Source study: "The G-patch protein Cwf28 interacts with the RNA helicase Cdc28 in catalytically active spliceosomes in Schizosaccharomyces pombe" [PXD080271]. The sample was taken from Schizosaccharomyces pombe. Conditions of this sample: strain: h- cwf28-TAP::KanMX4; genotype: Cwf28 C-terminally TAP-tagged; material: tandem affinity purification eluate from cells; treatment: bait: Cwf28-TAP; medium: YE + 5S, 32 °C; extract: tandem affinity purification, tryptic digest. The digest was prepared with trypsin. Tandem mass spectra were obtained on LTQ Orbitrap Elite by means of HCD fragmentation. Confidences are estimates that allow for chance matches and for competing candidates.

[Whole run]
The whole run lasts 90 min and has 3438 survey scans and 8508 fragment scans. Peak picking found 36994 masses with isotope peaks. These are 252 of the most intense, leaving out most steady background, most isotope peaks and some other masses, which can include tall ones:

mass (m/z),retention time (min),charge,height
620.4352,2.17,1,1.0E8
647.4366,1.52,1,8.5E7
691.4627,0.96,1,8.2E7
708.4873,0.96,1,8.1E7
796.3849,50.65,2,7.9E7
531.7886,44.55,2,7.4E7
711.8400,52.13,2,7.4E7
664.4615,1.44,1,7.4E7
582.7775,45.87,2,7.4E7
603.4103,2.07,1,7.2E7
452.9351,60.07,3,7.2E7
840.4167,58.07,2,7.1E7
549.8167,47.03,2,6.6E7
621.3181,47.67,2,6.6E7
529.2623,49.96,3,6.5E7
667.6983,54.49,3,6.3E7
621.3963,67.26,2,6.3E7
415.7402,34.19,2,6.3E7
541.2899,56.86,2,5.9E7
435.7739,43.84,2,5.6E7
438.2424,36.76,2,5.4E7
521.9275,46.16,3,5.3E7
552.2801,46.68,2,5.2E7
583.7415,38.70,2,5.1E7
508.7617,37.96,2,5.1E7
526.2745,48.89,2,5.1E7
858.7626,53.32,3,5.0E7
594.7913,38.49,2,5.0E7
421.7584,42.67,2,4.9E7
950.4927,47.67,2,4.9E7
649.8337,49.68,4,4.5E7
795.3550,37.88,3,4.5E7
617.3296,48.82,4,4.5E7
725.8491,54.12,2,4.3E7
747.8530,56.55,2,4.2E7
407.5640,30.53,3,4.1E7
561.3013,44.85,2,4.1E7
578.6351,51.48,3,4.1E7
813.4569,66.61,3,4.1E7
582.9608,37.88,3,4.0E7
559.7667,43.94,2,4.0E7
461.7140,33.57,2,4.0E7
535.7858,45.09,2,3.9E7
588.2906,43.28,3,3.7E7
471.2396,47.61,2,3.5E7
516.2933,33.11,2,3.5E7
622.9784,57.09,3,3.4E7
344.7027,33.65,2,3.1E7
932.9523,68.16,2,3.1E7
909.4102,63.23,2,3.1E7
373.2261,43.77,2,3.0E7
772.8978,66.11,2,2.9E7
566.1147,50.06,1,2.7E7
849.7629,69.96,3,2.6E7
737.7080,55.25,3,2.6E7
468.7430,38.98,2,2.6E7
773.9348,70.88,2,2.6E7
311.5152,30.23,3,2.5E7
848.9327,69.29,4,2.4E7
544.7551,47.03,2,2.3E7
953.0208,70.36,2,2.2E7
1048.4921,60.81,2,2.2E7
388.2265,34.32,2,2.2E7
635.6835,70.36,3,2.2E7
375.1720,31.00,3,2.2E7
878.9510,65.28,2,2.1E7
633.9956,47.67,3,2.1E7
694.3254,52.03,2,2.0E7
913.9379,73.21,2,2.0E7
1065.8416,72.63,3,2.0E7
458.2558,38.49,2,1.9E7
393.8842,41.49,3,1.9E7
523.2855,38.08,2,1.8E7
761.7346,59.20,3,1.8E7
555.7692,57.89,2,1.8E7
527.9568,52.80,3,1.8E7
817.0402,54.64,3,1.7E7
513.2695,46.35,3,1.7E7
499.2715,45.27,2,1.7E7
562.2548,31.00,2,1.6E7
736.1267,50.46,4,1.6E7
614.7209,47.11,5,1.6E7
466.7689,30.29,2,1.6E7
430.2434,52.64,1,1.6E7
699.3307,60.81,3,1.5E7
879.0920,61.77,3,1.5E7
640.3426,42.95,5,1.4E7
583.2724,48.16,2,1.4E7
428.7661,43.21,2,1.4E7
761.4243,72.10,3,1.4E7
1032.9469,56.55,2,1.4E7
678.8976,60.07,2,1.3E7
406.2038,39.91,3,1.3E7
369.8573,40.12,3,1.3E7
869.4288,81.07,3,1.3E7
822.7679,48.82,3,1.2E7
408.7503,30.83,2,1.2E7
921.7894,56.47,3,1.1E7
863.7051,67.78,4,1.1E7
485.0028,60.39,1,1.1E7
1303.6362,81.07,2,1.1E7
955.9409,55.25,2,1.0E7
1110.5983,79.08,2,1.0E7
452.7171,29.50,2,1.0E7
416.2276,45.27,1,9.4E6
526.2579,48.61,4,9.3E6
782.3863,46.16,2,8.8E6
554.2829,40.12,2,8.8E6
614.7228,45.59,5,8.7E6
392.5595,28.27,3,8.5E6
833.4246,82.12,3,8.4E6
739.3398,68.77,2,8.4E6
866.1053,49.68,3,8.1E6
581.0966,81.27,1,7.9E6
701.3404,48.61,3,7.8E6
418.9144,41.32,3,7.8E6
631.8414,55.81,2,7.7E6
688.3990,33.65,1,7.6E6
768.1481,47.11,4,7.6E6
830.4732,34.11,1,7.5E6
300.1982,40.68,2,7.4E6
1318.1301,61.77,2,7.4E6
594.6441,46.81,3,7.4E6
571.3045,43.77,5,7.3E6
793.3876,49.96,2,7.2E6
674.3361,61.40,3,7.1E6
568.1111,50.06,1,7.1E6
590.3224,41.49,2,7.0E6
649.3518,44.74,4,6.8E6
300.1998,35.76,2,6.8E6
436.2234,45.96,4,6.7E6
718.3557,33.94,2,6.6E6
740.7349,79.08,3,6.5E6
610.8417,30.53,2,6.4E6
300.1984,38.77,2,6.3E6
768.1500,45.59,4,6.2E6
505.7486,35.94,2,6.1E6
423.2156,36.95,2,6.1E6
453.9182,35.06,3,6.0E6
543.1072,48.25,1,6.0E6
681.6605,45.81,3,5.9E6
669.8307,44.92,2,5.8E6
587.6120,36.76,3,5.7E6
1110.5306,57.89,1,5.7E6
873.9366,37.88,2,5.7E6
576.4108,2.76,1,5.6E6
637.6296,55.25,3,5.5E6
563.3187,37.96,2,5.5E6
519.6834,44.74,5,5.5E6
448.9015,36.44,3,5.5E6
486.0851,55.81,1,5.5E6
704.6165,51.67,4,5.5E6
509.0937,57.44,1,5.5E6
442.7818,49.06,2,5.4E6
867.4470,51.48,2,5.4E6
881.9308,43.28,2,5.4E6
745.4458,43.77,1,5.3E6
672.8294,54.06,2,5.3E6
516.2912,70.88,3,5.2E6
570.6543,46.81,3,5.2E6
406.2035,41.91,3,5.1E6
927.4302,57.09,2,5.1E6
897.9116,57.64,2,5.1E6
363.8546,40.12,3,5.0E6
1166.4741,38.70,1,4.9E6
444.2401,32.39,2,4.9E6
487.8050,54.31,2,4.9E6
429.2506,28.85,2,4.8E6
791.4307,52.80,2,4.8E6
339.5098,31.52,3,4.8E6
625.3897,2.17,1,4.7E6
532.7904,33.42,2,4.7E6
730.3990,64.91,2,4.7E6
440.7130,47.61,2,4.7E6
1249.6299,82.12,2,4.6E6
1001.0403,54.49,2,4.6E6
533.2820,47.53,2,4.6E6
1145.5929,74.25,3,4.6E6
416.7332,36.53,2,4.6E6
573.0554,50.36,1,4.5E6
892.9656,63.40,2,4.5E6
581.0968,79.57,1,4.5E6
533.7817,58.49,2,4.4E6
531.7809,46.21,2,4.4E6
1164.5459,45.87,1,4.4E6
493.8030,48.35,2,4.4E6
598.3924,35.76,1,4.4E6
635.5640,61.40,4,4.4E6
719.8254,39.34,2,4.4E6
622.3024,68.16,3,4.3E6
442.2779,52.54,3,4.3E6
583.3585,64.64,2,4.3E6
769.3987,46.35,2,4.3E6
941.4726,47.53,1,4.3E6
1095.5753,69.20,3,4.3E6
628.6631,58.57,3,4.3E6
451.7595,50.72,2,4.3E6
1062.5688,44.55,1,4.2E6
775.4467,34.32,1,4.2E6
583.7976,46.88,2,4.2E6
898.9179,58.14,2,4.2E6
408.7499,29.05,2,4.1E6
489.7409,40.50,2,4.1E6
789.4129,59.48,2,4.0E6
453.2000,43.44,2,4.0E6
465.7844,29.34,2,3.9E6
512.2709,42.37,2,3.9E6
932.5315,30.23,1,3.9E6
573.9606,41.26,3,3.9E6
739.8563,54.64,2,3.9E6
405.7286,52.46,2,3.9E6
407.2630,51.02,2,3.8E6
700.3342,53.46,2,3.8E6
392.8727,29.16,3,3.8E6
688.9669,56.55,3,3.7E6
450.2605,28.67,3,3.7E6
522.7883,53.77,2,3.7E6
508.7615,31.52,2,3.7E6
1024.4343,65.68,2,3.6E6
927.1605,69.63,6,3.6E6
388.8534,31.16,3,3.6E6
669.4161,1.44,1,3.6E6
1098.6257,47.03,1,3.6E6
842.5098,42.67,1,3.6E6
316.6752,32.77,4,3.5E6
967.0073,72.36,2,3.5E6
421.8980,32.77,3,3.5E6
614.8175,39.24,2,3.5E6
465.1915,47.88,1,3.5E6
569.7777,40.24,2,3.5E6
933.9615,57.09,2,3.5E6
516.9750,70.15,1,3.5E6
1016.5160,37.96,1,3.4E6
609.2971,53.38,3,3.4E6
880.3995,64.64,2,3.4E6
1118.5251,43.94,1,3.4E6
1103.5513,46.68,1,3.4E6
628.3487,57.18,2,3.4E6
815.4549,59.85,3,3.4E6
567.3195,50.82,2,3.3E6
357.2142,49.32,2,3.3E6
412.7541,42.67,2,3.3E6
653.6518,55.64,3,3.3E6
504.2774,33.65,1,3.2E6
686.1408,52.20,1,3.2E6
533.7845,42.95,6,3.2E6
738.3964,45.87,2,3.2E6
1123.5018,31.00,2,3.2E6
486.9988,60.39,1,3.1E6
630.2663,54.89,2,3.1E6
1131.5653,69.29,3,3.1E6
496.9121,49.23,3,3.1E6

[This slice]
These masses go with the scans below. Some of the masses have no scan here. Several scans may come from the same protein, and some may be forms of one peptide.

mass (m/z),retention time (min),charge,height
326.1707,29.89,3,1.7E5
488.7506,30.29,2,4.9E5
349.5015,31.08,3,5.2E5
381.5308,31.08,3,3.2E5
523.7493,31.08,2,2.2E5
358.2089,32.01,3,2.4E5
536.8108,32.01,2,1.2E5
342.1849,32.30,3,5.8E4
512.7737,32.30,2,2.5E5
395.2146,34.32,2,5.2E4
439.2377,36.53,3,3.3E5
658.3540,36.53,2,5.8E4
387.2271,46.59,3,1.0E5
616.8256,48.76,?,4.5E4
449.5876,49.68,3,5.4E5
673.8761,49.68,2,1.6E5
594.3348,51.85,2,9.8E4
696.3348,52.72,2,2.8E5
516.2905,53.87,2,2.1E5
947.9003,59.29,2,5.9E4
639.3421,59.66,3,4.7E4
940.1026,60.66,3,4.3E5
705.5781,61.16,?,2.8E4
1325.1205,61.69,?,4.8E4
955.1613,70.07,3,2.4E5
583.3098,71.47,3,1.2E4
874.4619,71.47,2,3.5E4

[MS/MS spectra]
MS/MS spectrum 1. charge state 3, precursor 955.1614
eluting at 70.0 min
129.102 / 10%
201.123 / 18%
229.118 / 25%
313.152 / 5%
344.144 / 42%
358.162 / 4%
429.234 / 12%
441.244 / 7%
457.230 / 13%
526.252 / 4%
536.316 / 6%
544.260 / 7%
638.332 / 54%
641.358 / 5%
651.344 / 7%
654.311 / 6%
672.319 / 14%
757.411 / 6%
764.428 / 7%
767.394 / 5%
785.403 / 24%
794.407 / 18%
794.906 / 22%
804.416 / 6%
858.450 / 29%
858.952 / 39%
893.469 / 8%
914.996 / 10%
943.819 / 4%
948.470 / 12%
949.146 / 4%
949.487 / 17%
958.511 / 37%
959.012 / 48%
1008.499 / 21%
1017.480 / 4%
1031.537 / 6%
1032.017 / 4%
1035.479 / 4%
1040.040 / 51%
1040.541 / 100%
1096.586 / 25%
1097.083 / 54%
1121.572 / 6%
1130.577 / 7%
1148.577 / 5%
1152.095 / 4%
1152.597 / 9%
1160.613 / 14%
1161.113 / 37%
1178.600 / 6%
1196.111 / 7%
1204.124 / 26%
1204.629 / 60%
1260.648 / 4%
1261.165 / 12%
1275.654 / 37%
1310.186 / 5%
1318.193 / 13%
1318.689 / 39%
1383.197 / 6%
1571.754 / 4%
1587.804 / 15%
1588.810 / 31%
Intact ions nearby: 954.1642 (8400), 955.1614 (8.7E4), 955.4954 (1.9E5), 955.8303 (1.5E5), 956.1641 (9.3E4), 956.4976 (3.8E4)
Best match: VEDLSQLYSIKPSQPGIDEIDTLFR, 0.99
From: Pre-mRNA-splicing factor sap61 (sap61, O59706)
Ions assigned: 201.12 (a2), 229.12 (b2), 313.15 (internal PSQ), 344.14 (b3), 358.16 (internal EDL), 429.23 (a4), 441.24 (internal KPSQ), 457.23 (b4), 526.25 (b5-H2O), 536.32 (y4), 544.26 (b5), 638.33 (y11(2+)), 651.34 (y5), 654.31 (b6-H2O), 672.32 (b6), 757.41 (a7), 764.43 (y6), 767.39 (b7-H2O), 785.40 (b7), 794.41 (y14(2+)), 794.91 (b14(2+)), 858.45 (y15(2+)), 858.95 (y15(2+)+i), 893.47 (y7), 915.00 (y16(2+)), 948.47 (b8), 949.15 (parent-H2O(3+)), 949.49 (parent-NH3(3+)), 958.51 (y17(2+)), 959.01 (y17(2+)+i), 1008.50 (y8), 1017.48 (b9-H2O), 1031.54 (y18-NH3(2+)), 1040.04 (y18(2+)), 1040.54 (y18(2+)+i), 1096.59 (y19(2+)), 1097.08 (y19(2+)+i), 1121.57 (y9), 1130.58 (b10-H2O), 1148.58 (b10), 1152.10 (y20-NH3(2+)), 1152.60 (y20-NH3(2+)+i), 1160.61 (y20(2+)), 1178.60 (y10), 1204.12 (y21(2+)), 1204.63 (y21(2+)+i), 1275.65 (y11), 1318.19 (y23(2+)), 1318.69 (y23(2+)+i), 1587.80 (y14), 1588.81 (b14)

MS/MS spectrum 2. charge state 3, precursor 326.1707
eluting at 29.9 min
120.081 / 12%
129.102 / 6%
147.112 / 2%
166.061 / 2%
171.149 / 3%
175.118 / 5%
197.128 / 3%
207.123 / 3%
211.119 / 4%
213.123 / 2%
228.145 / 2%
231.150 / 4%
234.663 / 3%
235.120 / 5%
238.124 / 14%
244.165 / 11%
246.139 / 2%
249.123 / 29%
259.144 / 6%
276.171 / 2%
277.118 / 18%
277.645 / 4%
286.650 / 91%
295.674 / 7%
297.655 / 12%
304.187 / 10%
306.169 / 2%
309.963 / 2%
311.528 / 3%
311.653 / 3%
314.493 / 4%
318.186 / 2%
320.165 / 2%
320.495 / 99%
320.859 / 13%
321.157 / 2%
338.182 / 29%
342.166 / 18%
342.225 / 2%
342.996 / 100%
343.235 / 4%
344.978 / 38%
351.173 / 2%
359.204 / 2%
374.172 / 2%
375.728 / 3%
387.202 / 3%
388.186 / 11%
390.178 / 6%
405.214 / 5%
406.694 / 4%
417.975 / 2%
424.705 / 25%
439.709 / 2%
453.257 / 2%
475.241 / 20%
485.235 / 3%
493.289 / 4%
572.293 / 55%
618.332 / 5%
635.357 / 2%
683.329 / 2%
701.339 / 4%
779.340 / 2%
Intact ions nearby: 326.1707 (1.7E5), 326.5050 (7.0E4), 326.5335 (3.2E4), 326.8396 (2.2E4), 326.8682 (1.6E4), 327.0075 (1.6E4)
Best match: KFEPHYR, 0.99
From: Small ribosomal subunit protein eS24A (rps2401, O13784) (or a close relative)
Ions assigned: 120.08 (Imm-F), 175.12 (y1), 207.12 (internal PH-CO), 235.12 (internal PH), 238.12 (y3(2+)), 249.12 (internal FE-CO), 259.14 (b2-NH3), 276.17 (b2), 277.12 (internal FE), 286.65 (y4(2+)), 311.65 (b5-NH3(2+)), 320.17 (b5(2+)), 320.50 (parent-NH3(3+)), 321.16 (y2-NH3), 338.18 (y2), 342.17 (y5-H2O(2+)), 351.17 (y5(2+)), 374.17 (internal FEP), 387.20 (b3-H2O), 388.19 (b3-NH3), 405.21 (b3), 424.71 (y6(2+)), 475.24 (y3), 485.24 (b4-NH3), 572.29 (y4), 683.33 (y5-H2O), 701.34 (y5)

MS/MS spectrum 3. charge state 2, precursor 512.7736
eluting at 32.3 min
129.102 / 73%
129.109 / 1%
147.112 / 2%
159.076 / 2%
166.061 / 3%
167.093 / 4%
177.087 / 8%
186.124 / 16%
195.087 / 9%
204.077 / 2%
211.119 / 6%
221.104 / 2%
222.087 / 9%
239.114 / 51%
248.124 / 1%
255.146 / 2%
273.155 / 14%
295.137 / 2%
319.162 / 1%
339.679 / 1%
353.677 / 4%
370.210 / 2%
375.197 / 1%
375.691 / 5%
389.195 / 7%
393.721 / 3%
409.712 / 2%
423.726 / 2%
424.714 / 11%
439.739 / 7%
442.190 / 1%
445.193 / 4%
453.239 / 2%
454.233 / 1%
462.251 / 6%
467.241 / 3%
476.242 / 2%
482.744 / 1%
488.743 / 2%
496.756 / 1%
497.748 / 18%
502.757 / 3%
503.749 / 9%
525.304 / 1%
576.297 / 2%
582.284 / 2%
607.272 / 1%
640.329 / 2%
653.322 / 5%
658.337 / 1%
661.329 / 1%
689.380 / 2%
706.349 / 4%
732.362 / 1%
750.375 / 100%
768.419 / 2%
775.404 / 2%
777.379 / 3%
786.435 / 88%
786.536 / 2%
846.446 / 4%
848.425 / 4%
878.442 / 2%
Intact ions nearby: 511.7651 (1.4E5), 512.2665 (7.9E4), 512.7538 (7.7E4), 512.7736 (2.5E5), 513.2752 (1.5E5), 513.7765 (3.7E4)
Best match: THPLSNLDK, 0.99
From: Pre-mRNA-splicing factor sap61 (sap61, O59706)
Ions assigned: 129.10 (y1-H2O), 147.11 (y1), 211.12 (a2), 221.10 (b2-H2O), 239.11 (b2), 393.72 (y7(2+)), 462.25 (y8(2+)), 525.30 (internal PLSNL), 576.30 (y5), 640.33 (internal PLSNLD), 689.38 (y6), 768.42 (y7-H2O), 786.44 (y7), 878.44 (b8)

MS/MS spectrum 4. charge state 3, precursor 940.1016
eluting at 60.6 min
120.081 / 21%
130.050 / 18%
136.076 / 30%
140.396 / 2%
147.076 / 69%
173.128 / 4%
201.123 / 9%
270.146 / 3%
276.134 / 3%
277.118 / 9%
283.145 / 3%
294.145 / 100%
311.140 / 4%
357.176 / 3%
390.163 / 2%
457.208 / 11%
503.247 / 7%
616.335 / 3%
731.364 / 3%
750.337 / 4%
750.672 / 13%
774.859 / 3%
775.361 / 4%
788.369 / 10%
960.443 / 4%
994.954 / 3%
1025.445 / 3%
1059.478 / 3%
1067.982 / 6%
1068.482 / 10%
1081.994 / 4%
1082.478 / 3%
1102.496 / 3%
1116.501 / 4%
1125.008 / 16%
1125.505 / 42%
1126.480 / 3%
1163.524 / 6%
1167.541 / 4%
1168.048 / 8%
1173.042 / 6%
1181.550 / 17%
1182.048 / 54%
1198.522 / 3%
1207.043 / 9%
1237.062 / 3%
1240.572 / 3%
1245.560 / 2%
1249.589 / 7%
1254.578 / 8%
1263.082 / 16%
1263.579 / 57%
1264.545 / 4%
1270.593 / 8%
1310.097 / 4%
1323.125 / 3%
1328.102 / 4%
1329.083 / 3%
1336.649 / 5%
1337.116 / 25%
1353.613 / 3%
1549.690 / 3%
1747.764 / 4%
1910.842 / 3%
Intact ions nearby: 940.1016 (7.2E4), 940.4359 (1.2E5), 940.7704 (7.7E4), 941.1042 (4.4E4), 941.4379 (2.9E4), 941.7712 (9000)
Best match: QSGTVNQNEKEEWENTFNVM(ox)FNR via the M+1 peak, 0.25 or TIVQVADEKHEHDSSQYSDTTPTTE, 0.15 or QSGTVNQN(deam)EKEEWENTFNVM(ox)FNR, 0.05
From: Deadenylation-dependent mRNA-decapping factor pdc2 (pdc2, O42958), if the peptide is right
Ions assigned for the first candidate: 120.08 (Imm-F), 994.95 (y15(2+)), 1059.48 (b18-H2O(2+)), 1068.48 (b18(2+)), 1198.52 (b11-NH3), 1264.55 (y20-NH3(2+))

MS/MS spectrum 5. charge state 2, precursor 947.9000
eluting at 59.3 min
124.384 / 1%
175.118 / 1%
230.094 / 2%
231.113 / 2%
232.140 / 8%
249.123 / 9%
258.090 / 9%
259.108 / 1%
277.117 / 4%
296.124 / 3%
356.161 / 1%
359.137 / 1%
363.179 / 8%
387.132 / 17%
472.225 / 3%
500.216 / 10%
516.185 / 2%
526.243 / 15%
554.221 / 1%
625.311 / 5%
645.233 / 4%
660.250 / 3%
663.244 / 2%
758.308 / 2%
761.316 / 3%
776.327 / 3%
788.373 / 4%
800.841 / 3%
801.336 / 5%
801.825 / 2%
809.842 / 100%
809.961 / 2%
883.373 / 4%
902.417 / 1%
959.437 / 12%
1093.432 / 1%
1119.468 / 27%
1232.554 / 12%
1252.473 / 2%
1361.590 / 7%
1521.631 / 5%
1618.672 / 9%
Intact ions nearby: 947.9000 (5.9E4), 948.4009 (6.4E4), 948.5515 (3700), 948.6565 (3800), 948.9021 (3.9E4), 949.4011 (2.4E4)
Best match: EFPC(cam)EIC(cam)GNYVYMGR, 0.99
From: Pre-mRNA-splicing factor sap61 (sap61, O59706)
Ions assigned: 175.12 (y1), 230.09 (internal PC(cam)-CO), 232.14 (y2), 249.12 (a2), 258.09 (internal PC(cam)), 259.11 (b2-H2O), 277.12 (b2), 356.16 (b3-H2O), 363.18 (y3), 387.13 (internal PC(cam)E), 500.22 (internal PC(cam)EI), 516.19 (b4-H2O), 526.24 (y4), 625.31 (y5), 645.23 (b5-H2O), 660.25 (internal PC(cam)EIC(cam)), 663.24 (b5), 761.32 (y12(2+)), 776.33 (b6), 788.37 (y6), 800.84 (y13-H2O(2+)), 801.34 (y13-NH3(2+)), 809.84 (y13(2+)), 883.37 (y14(2+)), 902.42 (y7), 959.44 (y8), 1119.47 (y9), 1232.55 (y10), 1252.47 (b10-H2O), 1361.59 (y11), 1521.63 (y12), 1618.67 (y13)

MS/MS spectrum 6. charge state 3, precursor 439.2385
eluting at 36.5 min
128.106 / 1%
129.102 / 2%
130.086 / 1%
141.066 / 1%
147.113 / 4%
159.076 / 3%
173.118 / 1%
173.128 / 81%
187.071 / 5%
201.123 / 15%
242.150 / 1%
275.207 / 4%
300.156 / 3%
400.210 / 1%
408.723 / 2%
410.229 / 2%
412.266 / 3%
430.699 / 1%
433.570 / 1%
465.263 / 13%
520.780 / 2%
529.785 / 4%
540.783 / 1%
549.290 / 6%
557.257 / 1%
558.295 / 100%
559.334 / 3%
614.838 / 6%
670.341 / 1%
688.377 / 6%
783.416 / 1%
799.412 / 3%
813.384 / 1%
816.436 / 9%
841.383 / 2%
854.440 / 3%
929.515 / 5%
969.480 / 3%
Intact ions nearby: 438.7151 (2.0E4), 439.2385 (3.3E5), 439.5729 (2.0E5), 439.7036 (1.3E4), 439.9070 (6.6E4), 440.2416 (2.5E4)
Best match: SLGEIQEFHKK, 0.99
From: Pre-mRNA-splicing factor sap61 (sap61, O59706)
Ions assigned: 129.10 (y1-H2O), 130.09 (y1-NH3), 147.11 (y1), 159.08 (internal GE-CO), 173.13 (a2), 187.07 (internal GE), 201.12 (b2), 242.15 (internal IQ), 275.21 (y2), 300.16 (internal LGE), 400.21 (y6-NH3(2+)), 408.72 (y6(2+)), 410.23 (y10(3+)), 412.27 (y3), 465.26 (y7(2+)), 520.78 (y8-H2O(2+)), 529.79 (y8(2+)), 549.29 (y9-H2O(2+)), 558.30 (y9(2+)), 559.33 (y4), 614.84 (y10(2+)), 688.38 (y5), 799.41 (y6-NH3), 816.44 (y6), 929.52 (y7)

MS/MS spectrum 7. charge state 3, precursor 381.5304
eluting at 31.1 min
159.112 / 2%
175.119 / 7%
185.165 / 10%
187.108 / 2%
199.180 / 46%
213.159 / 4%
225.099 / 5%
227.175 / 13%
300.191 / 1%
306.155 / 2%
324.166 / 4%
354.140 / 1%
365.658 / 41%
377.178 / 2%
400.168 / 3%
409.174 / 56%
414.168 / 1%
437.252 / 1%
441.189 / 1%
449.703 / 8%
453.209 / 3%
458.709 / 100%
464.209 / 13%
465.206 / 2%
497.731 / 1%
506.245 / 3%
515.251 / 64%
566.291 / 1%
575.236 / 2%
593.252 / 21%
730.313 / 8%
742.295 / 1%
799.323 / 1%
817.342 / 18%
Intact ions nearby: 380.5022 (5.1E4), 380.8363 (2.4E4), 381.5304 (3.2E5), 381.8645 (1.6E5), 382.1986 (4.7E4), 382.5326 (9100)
Best match: LLVSHESSDR, 0.99
From: Pre-mRNA-splicing factor sap61 (sap61, O59706)
Ions assigned: 159.11 (internal VS-CO), 175.12 (y1), 185.17 (internal LV-CO), 187.11 (internal VS), 199.18 (a2), 213.16 (internal LV), 225.10 (internal SH), 227.18 (b2), 300.19 (internal LVS), 306.16 (internal VSH-H2O), 324.17 (internal VSH), 354.14 (internal SHE), 365.66 (y6(2+)), 377.18 (y3), 400.17 (y7-H2O(2+)), 409.17 (y7(2+)), 437.25 (internal LVSH), 449.70 (y8-H2O(2+)), 453.21 (internal VSHE), 458.71 (y8(2+)), 464.21 (y4), 506.25 (y9-H2O(2+)), 515.25 (y9(2+)), 575.24 (y5-H2O), 593.25 (y5), 730.31 (y6), 817.34 (y7)

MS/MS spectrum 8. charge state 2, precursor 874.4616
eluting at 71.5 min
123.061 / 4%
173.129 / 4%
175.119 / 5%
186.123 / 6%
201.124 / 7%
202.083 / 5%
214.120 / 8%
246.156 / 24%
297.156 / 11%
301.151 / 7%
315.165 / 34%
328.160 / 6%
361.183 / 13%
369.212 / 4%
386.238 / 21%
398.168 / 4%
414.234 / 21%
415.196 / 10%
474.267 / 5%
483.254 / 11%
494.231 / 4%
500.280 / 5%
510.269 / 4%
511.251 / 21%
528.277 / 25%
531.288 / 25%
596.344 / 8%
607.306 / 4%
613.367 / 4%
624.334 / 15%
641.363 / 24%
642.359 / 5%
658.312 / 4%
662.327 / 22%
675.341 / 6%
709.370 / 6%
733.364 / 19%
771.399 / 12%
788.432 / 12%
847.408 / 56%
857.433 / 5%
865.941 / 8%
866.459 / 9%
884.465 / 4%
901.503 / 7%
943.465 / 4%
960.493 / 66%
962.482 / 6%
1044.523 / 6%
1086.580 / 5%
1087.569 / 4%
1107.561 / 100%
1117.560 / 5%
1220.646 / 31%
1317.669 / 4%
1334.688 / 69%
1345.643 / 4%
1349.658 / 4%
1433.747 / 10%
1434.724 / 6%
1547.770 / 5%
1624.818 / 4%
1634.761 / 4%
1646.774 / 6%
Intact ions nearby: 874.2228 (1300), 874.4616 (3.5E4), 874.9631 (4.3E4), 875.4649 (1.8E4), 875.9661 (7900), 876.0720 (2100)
Best match: ISNVNLFLNAMGLDAR, 0.99
From: Deadenylation-dependent mRNA-decapping factor pdc2 (pdc2, O42958)
Ions assigned: 173.13 (a2), 175.12 (y1), 186.12 (internal NV-CO), 201.12 (b2), 202.08 (internal SN), 214.12 (internal NV), 246.16 (y2), 297.16 (b3-H2O), 301.15 (internal SNV), 315.17 (b3), 328.16 (internal NVN), 361.18 (y3), 386.24 (a4), 414.23 (b4), 415.20 (internal SNVN), 474.27 (y4), 500.28 (a5), 510.27 (b5-H2O), 511.25 (b5-NH3), 528.28 (b5), 531.29 (y5), 613.37 (a6), 624.33 (b6-NH3), 641.36 (b6), 662.33 (y6), 733.36 (y7), 771.40 (b7-NH3), 788.43 (b7), 847.41 (y8), 865.94 (parent-NH3(2+)), 943.47 (y9-NH3), 960.49 (y9), 1107.56 (y10), 1220.65 (y11), 1317.67 (y12-NH3), 1334.69 (y12), 1433.75 (y13)

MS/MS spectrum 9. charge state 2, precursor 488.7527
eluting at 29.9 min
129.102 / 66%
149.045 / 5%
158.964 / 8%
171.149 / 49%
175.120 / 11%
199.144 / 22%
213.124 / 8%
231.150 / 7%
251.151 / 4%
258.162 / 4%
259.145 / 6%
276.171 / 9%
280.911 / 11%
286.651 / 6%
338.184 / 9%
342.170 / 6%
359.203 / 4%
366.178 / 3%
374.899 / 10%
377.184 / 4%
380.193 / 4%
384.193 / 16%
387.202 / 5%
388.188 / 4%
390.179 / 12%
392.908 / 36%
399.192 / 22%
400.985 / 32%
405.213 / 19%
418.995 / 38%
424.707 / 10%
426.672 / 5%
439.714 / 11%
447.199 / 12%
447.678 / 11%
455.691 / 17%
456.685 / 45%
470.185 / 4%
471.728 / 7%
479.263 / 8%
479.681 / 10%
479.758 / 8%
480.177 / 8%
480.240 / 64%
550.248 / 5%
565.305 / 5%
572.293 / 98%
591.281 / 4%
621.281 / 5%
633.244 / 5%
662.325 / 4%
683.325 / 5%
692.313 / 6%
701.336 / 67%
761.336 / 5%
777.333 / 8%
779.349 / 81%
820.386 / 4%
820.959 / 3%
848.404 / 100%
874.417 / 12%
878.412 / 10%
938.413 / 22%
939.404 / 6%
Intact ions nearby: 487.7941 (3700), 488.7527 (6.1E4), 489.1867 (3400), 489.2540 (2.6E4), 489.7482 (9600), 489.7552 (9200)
Same neutral mass as scan 2, in a different charge state and at about the same time. The peaks in common include that scan's b2, b3, y1, y2, y4, y4(2+), y5 and y6(2+).
Best match: KFEPHYR, 0.99
From: Small ribosomal subunit protein eS24A (rps2401, O13784) (or a close relative)
Ions assigned: 175.12 (y1), 258.16 (b2-H2O), 259.15 (b2-NH3), 276.17 (b2), 286.65 (y4(2+)), 338.18 (y2), 342.17 (y5-H2O(2+)), 387.20 (b3-H2O), 388.19 (b3-NH3), 405.21 (b3), 424.71 (y6(2+)), 480.24 (parent-NH3(2+)), 572.29 (y4), 683.33 (y5-H2O), 701.34 (y5), 848.40 (y6)

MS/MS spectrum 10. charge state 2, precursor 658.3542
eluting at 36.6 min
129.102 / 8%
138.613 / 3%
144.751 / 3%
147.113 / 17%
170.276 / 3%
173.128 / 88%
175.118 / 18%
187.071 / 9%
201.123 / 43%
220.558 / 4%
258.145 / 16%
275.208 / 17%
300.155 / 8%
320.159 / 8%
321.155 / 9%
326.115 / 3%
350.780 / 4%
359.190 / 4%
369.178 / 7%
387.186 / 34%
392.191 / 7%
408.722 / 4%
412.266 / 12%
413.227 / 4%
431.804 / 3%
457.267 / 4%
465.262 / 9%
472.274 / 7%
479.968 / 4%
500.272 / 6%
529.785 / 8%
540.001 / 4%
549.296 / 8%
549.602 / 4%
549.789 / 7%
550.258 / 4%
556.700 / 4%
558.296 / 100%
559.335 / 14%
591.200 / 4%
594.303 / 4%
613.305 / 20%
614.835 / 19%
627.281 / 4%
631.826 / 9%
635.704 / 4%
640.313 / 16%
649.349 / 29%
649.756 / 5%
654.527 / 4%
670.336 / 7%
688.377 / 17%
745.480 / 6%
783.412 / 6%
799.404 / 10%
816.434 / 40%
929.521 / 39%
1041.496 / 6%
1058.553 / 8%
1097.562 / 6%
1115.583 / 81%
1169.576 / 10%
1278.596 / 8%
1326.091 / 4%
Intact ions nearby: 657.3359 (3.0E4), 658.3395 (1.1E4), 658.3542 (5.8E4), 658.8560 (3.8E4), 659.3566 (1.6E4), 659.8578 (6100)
The same neutral mass as scan 6, in a different charge state and at about the same time. Recurring here: scan 6's y5, y6, y6(2+), y7, y7(2+), y8(2+), y9(2+) and y10(2+).
Best match: SLGEIQEFHKK, 0.99
From: Pre-mRNA-splicing factor sap61 (sap61, O59706)
Ions assigned: 129.10 (y1-H2O), 147.11 (y1), 173.13 (a2), 187.07 (internal GE), 201.12 (b2), 258.15 (b3), 275.21 (y2), 300.16 (internal LGE), 359.19 (a4), 369.18 (b4-H2O), 387.19 (b4), 408.72 (y6(2+)), 412.27 (y3), 413.23 (internal FHK), 465.26 (y7(2+)), 472.27 (a5), 500.27 (b5), 529.79 (y8(2+)), 558.30 (y9(2+)), 559.34 (y4), 614.84 (y10(2+)), 649.35 (parent-H2O(2+)), 688.38 (y5), 799.40 (y6-NH3), 816.43 (y6), 929.52 (y7), 1041.50 (b9), 1058.55 (y8), 1097.56 (y9-H2O), 1115.58 (y9)

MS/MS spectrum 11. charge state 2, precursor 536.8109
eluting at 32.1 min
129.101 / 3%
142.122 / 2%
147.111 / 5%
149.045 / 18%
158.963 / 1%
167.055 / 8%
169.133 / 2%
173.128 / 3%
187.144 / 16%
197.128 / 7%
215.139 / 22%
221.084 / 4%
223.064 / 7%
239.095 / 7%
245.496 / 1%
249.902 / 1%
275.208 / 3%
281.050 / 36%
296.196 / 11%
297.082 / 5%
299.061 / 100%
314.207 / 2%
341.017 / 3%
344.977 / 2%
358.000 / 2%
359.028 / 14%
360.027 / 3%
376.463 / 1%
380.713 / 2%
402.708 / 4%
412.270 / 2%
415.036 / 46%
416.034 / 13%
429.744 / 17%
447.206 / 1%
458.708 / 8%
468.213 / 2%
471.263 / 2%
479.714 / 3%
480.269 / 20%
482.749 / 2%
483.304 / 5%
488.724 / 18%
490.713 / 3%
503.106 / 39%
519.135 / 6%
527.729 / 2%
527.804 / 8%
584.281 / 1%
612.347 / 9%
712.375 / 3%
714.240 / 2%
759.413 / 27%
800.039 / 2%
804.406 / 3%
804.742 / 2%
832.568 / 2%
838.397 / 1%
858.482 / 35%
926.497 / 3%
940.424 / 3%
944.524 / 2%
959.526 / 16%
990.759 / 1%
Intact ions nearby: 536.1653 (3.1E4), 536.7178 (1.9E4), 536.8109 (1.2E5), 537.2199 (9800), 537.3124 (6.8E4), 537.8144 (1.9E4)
Best match: ITVFEAHKK, 0.99
From: Pre-mRNA-splicing factor sap61 (sap61, O59706)
Ions assigned: 129.10 (y1-H2O), 147.11 (y1), 187.14 (a2), 197.13 (b2-H2O), 215.14 (b2), 275.21 (y2), 296.20 (b3-H2O), 314.21 (b3), 412.27 (y3), 429.74 (y7(2+)), 471.26 (y8-H2O(2+)), 480.27 (y8(2+)), 483.30 (y4), 527.80 (parent-H2O(2+)), 612.35 (y5), 759.41 (y6), 858.48 (y7), 959.53 (y8)

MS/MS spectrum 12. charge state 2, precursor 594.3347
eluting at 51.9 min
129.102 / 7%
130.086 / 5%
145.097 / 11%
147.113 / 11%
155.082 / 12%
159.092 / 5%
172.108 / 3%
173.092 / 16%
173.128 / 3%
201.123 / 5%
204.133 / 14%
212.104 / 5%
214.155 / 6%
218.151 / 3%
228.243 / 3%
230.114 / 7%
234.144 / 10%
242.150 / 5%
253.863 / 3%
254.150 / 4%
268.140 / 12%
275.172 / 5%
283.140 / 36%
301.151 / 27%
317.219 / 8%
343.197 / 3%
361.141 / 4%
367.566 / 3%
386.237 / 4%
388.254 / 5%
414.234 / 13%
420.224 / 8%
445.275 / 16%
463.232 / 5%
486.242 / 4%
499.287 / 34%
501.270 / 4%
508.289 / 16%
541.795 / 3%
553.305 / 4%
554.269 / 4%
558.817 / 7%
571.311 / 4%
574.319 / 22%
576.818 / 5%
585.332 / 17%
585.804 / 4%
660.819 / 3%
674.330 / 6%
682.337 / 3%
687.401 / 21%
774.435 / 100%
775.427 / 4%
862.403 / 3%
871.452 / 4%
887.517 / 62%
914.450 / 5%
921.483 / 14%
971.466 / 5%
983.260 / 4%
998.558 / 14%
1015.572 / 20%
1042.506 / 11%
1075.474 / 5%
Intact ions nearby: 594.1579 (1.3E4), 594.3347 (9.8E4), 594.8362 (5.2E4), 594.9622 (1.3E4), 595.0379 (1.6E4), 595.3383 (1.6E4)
Best match: ATQLSLEGALGK, 0.99
From: Deadenylation-dependent mRNA-decapping factor pdc2 (pdc2, O42958)
Ions assigned: 129.10 (y1-H2O), 130.09 (y1-NH3), 145.10 (a2), 147.11 (y1), 155.08 (b2-H2O), 173.09 (b2), 173.13 (internal LS-CO), 201.12 (internal LS), 204.13 (y2), 212.10 (internal TQ-H2O), 214.16 (internal QL-CO), 230.11 (internal TQ), 242.15 (internal QL), 283.14 (b3-H2O), 301.15 (b3), 317.22 (y3), 343.20 (internal TQL), 386.24 (a4), 388.25 (y4), 414.23 (b4), 445.28 (y5), 499.29 (y10-H2O(2+)), 501.27 (b5), 508.29 (y10(2+)), 558.82 (y11(2+)), 574.32 (y6), 585.33 (parent-H2O(2+)), 687.40 (y7), 774.44 (y8), 871.45 (b9), 887.52 (y9), 998.56 (y10-NH3), 1015.57 (y10)

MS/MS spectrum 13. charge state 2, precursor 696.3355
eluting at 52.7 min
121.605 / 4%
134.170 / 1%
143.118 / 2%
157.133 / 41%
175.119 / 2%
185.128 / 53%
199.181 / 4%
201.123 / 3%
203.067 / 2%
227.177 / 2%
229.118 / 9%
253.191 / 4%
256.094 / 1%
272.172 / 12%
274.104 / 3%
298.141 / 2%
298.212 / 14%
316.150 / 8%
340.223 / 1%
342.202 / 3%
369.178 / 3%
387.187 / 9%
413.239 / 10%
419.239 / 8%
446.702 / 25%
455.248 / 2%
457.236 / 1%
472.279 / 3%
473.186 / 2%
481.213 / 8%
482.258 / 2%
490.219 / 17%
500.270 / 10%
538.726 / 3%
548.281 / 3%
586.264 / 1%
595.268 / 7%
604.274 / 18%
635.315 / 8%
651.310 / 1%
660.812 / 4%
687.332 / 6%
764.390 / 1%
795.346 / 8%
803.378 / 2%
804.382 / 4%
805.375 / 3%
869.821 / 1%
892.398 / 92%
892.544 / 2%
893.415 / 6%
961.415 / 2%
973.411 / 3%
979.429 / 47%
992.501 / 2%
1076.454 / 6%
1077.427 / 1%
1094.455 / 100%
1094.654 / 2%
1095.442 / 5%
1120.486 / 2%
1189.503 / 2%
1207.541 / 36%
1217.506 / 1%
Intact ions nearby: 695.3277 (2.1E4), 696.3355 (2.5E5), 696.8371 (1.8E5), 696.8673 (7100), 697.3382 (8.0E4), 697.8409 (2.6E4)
Best match: ALIDSPC(cam)SEFPR, 0.99
From: Large ribosomal subunit protein eL14 (rpl14, O94238)
Ions assigned: 157.13 (a2), 175.12 (y1), 185.13 (b2), 199.18 (internal LI-CO), 201.12 (internal ID-CO), 203.07 (internal DS), 227.18 (internal LI), 229.12 (internal ID), 272.17 (y2), 298.14 (internal IDS-H2O), 298.21 (b3), 316.15 (internal IDS), 342.20 (internal LID), 413.24 (b4), 419.24 (y3), 446.70 (y7(2+)), 472.28 (a5), 481.21 (y8-H2O(2+)), 482.26 (b5-H2O), 490.22 (y8(2+)), 500.27 (b5), 538.73 (y9-H2O(2+)), 548.28 (y4), 595.27 (y10-H2O(2+)), 604.27 (y10(2+)), 635.32 (y5), 660.81 (y11(2+)), 687.33 (parent-H2O(2+)), 795.35 (y6), 892.40 (y7), 961.42 (y8-H2O), 979.43 (y8), 1076.45 (y9-H2O), 1077.43 (y9-NH3), 1094.46 (y9), 1207.54 (y10)

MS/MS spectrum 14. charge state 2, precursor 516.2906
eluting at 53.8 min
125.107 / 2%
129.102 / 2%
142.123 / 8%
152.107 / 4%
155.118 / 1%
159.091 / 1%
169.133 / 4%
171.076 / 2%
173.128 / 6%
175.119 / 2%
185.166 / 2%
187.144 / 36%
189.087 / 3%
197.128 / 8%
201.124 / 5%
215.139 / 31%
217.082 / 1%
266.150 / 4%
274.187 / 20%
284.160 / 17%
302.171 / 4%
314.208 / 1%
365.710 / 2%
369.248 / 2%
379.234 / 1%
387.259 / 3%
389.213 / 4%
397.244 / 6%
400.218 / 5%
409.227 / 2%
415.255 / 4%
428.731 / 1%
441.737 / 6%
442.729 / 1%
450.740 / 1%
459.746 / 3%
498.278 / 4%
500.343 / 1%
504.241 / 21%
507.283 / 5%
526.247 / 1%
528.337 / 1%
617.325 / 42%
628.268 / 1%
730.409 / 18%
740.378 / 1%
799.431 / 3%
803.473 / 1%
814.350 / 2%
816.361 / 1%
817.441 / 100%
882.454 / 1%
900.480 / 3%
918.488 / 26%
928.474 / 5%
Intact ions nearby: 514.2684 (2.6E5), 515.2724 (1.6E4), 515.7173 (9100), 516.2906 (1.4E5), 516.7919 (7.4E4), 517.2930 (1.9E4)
Best match: LTSLLDDVR, 0.99
From: Pre-mRNA-splicing factor sap61 (sap61, O59706)
Ions assigned: 171.08 (internal TS-H2O), 173.13 (internal SL-CO), 175.12 (y1), 187.14 (a2), 189.09 (internal TS), 197.13 (b2-H2O), 201.12 (internal SL), 215.14 (b2), 274.19 (y2), 284.16 (b3-H2O), 302.17 (b3), 314.21 (internal SLL), 365.71 (y6(2+)), 387.26 (a4), 389.21 (y3), 397.24 (b4-H2O), 400.22 (y7-H2O(2+)), 409.23 (y7(2+)), 415.26 (b4), 450.74 (y8-H2O(2+)), 459.75 (y8(2+)), 500.34 (a5), 504.24 (y4), 507.28 (parent-H2O(2+)), 528.34 (b5), 617.33 (y5), 730.41 (y6), 740.38 (b7-H2O), 799.43 (y7-H2O), 817.44 (y7), 900.48 (y8-H2O), 918.49 (y8)

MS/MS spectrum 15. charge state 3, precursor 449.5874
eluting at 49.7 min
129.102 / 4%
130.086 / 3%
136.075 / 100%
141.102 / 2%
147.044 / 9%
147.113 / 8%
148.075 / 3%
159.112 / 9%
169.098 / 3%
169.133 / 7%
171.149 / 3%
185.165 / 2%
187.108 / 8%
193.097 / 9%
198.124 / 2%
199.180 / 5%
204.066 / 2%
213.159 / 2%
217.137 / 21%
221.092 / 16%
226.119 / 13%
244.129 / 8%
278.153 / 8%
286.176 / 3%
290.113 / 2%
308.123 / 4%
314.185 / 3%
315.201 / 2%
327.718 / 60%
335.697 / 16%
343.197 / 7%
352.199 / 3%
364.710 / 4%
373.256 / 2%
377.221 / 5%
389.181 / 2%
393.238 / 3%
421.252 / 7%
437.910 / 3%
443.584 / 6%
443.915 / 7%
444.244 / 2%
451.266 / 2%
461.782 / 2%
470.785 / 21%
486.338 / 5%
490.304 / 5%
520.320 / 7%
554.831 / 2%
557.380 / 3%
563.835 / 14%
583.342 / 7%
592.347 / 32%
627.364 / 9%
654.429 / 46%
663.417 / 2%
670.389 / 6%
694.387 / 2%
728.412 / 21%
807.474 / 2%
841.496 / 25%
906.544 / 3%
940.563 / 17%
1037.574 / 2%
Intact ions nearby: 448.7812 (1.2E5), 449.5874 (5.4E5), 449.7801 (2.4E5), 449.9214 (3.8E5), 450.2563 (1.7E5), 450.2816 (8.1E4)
Best match: YGSVVLTHIVMK, 0.99
From: Large ribosomal subunit protein eL14 (rpl14, O94238)
Ions assigned: 129.10 (y1-H2O), 130.09 (y1-NH3), 136.08 (Imm-Y), 147.11 (y1), 159.11 (internal SV-CO), 169.10 (internal SV-H2O), 185.17 (internal VL-CO), 187.11 (internal SV), 193.10 (a2), 213.16 (internal VL), 221.09 (b2), 226.12 (internal GSV-H2O), 244.13 (internal GSV), 278.15 (y2), 286.18 (internal SVV), 290.11 (b3-H2O), 308.12 (b3), 314.19 (y5(2+)), 343.20 (internal GSVV), 352.20 (internal LTH), 364.71 (y6(2+)), 377.22 (y3), 389.18 (b4-H2O), 421.25 (y7(2+)), 443.58 (parent-H2O(3+)), 443.92 (parent-NH3(3+)), 451.27 (internal VLTH), 461.78 (y8-H2O(2+)), 470.79 (y8(2+)), 490.30 (y4), 520.32 (y9(2+)), 554.83 (y10-H2O(2+)), 563.84 (y10(2+)), 583.34 (y11-H2O(2+)), 592.35 (y11(2+)), 627.36 (y5), 728.41 (y6), 841.50 (y7), 940.56 (y8)

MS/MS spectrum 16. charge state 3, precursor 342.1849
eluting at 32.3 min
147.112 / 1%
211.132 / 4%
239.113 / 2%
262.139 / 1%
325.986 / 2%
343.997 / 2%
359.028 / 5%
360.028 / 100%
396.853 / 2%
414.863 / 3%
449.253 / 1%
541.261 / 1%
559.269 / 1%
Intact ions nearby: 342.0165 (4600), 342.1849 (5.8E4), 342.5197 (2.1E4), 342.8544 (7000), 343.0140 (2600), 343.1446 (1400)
Best match: THPLSNLDK, 0.90
From: Pre-mRNA-splicing factor sap61 (sap61, O59706)
Ions assigned: 147.11 (y1), 239.11 (b2), 262.14 (y2), 449.25 (b4), 559.27 (y5-NH3)

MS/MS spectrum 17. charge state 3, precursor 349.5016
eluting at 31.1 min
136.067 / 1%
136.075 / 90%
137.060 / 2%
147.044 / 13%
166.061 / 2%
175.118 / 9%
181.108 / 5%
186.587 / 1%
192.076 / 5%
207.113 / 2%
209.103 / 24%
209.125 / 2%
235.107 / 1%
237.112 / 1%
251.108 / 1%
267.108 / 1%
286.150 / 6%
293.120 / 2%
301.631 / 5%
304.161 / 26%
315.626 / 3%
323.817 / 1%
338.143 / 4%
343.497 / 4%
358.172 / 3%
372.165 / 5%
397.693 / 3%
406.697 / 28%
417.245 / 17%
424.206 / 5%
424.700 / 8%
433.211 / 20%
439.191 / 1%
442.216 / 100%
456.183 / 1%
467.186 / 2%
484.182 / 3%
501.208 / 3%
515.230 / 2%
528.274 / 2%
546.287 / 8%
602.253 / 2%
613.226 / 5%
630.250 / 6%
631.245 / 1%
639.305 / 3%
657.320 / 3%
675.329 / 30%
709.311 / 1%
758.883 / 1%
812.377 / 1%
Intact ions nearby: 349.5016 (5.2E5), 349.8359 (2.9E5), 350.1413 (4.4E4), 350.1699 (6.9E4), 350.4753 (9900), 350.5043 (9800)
Best match: YAHEELER, 0.99
From: Pre-mRNA-splicing factor sap61 (sap61, O59706)
Ions assigned: 136.08 (Imm-Y), 175.12 (y1), 181.11 (internal AH-CO), 186.59 (b3(2+)), 207.11 (a2), 209.10 (internal AH), 209.13 (y3(2+)), 235.11 (b2), 251.11 (b4(2+)), 267.11 (internal HE), 286.15 (y2-H2O), 304.16 (y2), 315.63 (b5(2+)), 338.14 (internal AHE), 343.50 (parent-H2O(3+)), 372.17 (b3), 397.69 (y6-H2O(2+)), 406.70 (y6(2+)), 417.25 (y3), 433.21 (y7-H2O(2+)), 442.22 (y7(2+)), 467.19 (internal AHEE), 501.21 (b4), 528.27 (y4-H2O), 546.29 (y4), 602.25 (a5), 630.25 (b5), 657.32 (y5-H2O), 675.33 (y5)

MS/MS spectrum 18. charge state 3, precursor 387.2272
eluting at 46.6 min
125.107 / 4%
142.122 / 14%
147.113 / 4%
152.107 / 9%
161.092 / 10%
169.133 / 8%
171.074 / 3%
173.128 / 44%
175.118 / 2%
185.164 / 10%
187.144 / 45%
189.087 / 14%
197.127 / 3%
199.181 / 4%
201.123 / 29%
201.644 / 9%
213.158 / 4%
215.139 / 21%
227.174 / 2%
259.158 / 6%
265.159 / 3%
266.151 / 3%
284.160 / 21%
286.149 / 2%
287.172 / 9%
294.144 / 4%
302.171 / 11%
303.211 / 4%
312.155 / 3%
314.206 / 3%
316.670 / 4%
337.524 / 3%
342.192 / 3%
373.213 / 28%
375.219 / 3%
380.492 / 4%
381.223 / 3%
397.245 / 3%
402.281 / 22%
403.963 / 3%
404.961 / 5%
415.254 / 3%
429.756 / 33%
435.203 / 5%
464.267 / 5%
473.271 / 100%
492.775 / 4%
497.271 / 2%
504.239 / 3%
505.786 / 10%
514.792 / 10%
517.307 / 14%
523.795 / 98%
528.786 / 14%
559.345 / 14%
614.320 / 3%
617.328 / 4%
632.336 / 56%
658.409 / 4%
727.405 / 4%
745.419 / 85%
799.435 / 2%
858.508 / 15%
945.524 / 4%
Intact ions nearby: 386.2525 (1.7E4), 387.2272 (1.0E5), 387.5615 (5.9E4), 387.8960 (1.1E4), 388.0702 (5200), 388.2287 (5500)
Relative to scan 14, this peptide measures about 128.09 Da heavier. Recurring here: scan 14's b2, b3 and b4. Moved by the same mass: scan 14's y1 to 303.21 (y2 here), y2 to 402.28 (y3 here), y3 to 517.31 (y4 here), y4 to 632.34 (y5 here), y5 to 745.42 (y6 here).
Best match: LTSLLDDVRK, 0.99
From: Pre-mRNA-splicing factor sap61 (sap61, O59706)
Ions assigned: 147.11 (y1), 161.09 (internal TS-CO), 173.13 (internal SL-CO), 187.14 (a2), 189.09 (internal TS), 197.13 (b2-H2O), 199.18 (internal LL-CO), 201.12 (internal SL), 201.64 (y3(2+)), 215.14 (b2), 227.17 (internal LL), 259.16 (y4(2+)), 284.16 (b3-H2O), 302.17 (b3), 303.21 (y2), 314.21 (internal SLL), 316.67 (y5(2+)), 373.21 (y6(2+)), 381.22 (parent-H2O(3+)), 397.25 (b4-H2O), 402.28 (y3), 415.25 (b4), 429.76 (y7(2+)), 464.27 (y8-H2O(2+)), 473.27 (y8(2+)), 514.79 (y9-H2O(2+)), 517.31 (y4), 523.80 (y9(2+)), 614.32 (y5-H2O), 632.34 (y5), 727.41 (y6-H2O), 745.42 (y6), 858.51 (y7)

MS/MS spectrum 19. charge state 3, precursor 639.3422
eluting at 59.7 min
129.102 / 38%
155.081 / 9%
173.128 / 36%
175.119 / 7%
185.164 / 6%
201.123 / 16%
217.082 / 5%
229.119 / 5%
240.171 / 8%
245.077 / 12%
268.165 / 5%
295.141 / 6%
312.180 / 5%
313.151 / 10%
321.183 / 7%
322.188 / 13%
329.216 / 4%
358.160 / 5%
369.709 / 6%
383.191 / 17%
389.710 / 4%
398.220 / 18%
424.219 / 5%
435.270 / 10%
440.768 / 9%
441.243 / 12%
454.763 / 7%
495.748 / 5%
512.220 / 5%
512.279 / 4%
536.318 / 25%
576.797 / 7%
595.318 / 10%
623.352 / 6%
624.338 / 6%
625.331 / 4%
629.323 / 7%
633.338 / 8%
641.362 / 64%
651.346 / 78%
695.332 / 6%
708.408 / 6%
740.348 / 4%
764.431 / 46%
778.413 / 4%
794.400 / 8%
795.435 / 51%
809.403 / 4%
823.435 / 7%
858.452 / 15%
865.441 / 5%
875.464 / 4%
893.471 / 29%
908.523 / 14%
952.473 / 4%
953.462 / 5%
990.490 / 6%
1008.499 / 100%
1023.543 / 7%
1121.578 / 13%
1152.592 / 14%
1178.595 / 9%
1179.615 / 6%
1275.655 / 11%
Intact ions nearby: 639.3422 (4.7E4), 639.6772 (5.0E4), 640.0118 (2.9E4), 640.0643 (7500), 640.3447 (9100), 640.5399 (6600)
Compared with scan 1, this peptide measures about 947.46 Da lighter. Recurring here: scan 1's y6, y7, y8, y9, y10, y11, y14(2+) and y15(2+). Moved by the same mass, divided by the ion's charge: scan 1's b10 to 201.12 (b2 here), b14 to 641.36 (b6 here), b14(2+) to 321.18 (b6(2+) here).
Best match: SIKPSQPGIDEIDTLFR, 0.99
From: Pre-mRNA-splicing factor sap61 (sap61, O59706)
Ions assigned: 155.08 (internal PG), 173.13 (a2), 175.12 (y1), 201.12 (b2), 217.08 (internal DT), 229.12 (internal ID), 245.08 (internal DE), 268.17 (internal PGI), 295.14 (internal PSQ-H2O), 312.18 (b6-H2O(2+)), 313.15 (internal PSQ), 321.18 (b6(2+)), 322.19 (y2), 329.22 (b3), 358.16 (internal IDE), 369.71 (b7(2+)), 383.19 (internal PGID), 389.71 (b8-NH3(2+)), 398.22 (b8(2+)), 435.27 (y3), 441.24 (internal KPSQ), 454.76 (b9(2+)), 495.75 (y8-H2O(2+)), 512.28 (b10(2+)), 536.32 (y4), 576.80 (b11(2+)), 623.35 (b6-H2O), 624.34 (b6-NH3), 629.32 (y11-H2O(2+)), 633.34 (b12(2+)), 641.36 (b6), 651.35 (y5), 764.43 (y6), 778.41 (b8-NH3), 794.40 (y14(2+)), 795.44 (b8), 858.45 (y15(2+)), 875.46 (y7-H2O), 893.47 (y7), 908.52 (b9), 990.49 (y8-H2O), 1008.50 (y8), 1023.54 (b10), 1121.58 (y9), 1152.59 (b11), 1178.60 (y10), 1275.66 (y11)

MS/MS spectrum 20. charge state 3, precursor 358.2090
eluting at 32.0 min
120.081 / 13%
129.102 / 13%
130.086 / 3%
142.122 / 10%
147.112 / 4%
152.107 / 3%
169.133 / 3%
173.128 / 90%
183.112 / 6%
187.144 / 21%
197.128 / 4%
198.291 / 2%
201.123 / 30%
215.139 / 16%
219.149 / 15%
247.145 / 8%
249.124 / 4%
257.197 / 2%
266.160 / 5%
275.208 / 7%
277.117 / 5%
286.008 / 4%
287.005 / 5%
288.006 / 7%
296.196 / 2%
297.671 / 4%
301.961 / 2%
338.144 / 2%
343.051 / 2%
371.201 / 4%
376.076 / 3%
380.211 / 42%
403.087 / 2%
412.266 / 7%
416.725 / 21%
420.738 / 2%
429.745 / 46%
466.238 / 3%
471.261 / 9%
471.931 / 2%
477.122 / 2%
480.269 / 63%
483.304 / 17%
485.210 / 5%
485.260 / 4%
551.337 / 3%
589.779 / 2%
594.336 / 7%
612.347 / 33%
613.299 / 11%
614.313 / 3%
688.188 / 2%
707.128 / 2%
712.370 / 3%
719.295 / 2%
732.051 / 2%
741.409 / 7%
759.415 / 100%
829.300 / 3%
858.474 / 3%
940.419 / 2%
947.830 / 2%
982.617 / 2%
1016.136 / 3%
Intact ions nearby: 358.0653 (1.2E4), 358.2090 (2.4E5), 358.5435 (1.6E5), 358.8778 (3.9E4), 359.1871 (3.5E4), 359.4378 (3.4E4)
Same neutral mass as scan 11, in a different charge state and at about the same time. The peaks in common include scan 11's y1, y2, y3, y4, y5, y6, y7(2+) and y8(2+).
Best match: ITVFEAHKK, 0.99
From: Pre-mRNA-splicing factor sap61 (sap61, O59706)
Ions assigned: 120.08 (Imm-F), 129.10 (y1-H2O), 130.09 (y1-NH3), 147.11 (y1), 173.13 (internal TV-CO), 183.11 (internal TV-H2O), 187.14 (a2), 197.13 (b2-H2O), 201.12 (internal TV), 215.14 (b2), 219.15 (internal VF-CO), 247.15 (internal VF), 249.12 (internal FE-CO), 257.20 (y2-H2O), 266.16 (internal HK), 275.21 (y2), 277.12 (internal FE), 296.20 (b3-H2O), 297.67 (y5-H2O(2+)), 338.14 (internal EAH), 371.20 (y6-H2O(2+)), 380.21 (y6(2+)), 412.27 (y3), 420.74 (y7-H2O(2+)), 429.75 (y7(2+)), 466.24 (internal EAHK), 471.26 (y8-H2O(2+)), 480.27 (y8(2+)), 483.30 (y4), 485.21 (internal FEAH), 594.34 (y5-H2O), 612.35 (y5), 741.41 (y6-H2O), 759.42 (y6)

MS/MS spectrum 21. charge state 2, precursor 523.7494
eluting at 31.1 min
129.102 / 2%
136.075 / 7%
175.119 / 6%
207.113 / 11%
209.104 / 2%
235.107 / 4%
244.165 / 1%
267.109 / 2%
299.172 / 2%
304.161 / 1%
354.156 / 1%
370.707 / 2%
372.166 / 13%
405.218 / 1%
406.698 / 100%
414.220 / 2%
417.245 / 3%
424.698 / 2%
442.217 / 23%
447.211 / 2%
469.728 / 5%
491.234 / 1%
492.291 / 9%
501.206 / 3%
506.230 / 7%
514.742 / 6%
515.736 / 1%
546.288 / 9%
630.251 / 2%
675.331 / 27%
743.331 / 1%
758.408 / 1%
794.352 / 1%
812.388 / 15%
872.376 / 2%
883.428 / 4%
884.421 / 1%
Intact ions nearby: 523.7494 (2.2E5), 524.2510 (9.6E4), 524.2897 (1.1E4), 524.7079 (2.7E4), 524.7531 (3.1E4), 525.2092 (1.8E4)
The same neutral mass as scan 17, in a different charge state and at about the same time. Recurring here: scan 17's b5, y1, y2, y3, y4, y5, y6(2+) and y7(2+).
Best match: YAHEELER, 0.99
From: Pre-mRNA-splicing factor sap61 (sap61, O59706)
Ions assigned: 136.08 (Imm-Y), 175.12 (y1), 207.11 (a2), 209.10 (internal AH), 235.11 (b2), 267.11 (internal HE), 304.16 (y2), 354.16 (b3-H2O), 372.17 (b3), 406.70 (y6(2+)), 417.25 (y3), 442.22 (y7(2+)), 501.21 (b4), 514.74 (parent-H2O(2+)), 546.29 (y4), 630.25 (b5), 675.33 (y5), 743.33 (b6), 812.39 (y6), 872.38 (b7), 883.43 (y7)

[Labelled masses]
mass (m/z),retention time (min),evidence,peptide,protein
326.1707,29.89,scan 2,KFEPHYR,rps2401 (or a close relative)
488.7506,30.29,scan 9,KFEPHYR,rps2401 (or a close relative)
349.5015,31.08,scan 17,YAHEELER,sap61
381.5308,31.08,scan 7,LLVSHESSDR,sap61
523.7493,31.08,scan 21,YAHEELER,sap61
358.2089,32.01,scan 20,ITVFEAHKK,sap61
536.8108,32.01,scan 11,ITVFEAHKK,sap61
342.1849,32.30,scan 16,THPLSNLDK,sap61
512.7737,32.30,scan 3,THPLSNLDK,sap61
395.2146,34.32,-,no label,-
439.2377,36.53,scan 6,SLGEIQEFHKK,sap61
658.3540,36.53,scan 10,SLGEIQEFHKK,sap61
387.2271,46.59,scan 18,LTSLLDDVRK,sap61
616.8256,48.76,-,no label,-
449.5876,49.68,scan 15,YGSVVLTHIVMK,rpl14
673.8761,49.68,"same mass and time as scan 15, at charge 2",YGSVVLTHIVMK,rpl14
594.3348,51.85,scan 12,ATQLSLEGALGK,pdc2
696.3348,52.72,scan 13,ALIDSPC(cam)SEFPR,rpl14
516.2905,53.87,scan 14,LTSLLDDVR,sap61
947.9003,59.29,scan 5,EFPC(cam)EIC(cam)GNYVYMGR,sap61
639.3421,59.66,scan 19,SIKPSQPGIDEIDTLFR,sap61
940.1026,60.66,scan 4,QSGTVNQNEKEEWENTFNVM(ox)FNR via the M+1 peak (only a guess),"pdc2, if the peptide is right"
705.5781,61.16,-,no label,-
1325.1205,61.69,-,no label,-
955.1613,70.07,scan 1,VEDLSQLYSIKPSQPGIDEIDTLFR,sap61
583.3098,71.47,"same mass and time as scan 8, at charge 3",ISNVNLFLNAMGLDAR,pdc2
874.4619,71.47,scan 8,ISNVNLFLNAMGLDAR,pdc2

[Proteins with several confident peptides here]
- Scans 1, 3, 5, 6, 7, 10, 11, 14, 16, 17, 18, 19, 20 and 21: 10 peptides of Pre-mRNA-splicing factor sap61 (sap61, O59706). These scans cover residues 11-18, 58-67, 88-98, 104-128, 197-205, 255-263, 305-314 and 396-410 of its 492 residues.
- Scans 8 and 12: 2 peptides of Deadenylation-dependent mRNA-decapping factor pdc2 (pdc2, O42958). These scans cover residues 405-416 and 735-750 of its 754 residues. Scan 4 may belong here too.
- Scans 13 and 15: 2 peptides of Large ribosomal subunit protein eL14 (rpl14, O94238). These scans cover residues 37-48 and 53-64 of its 134 residues.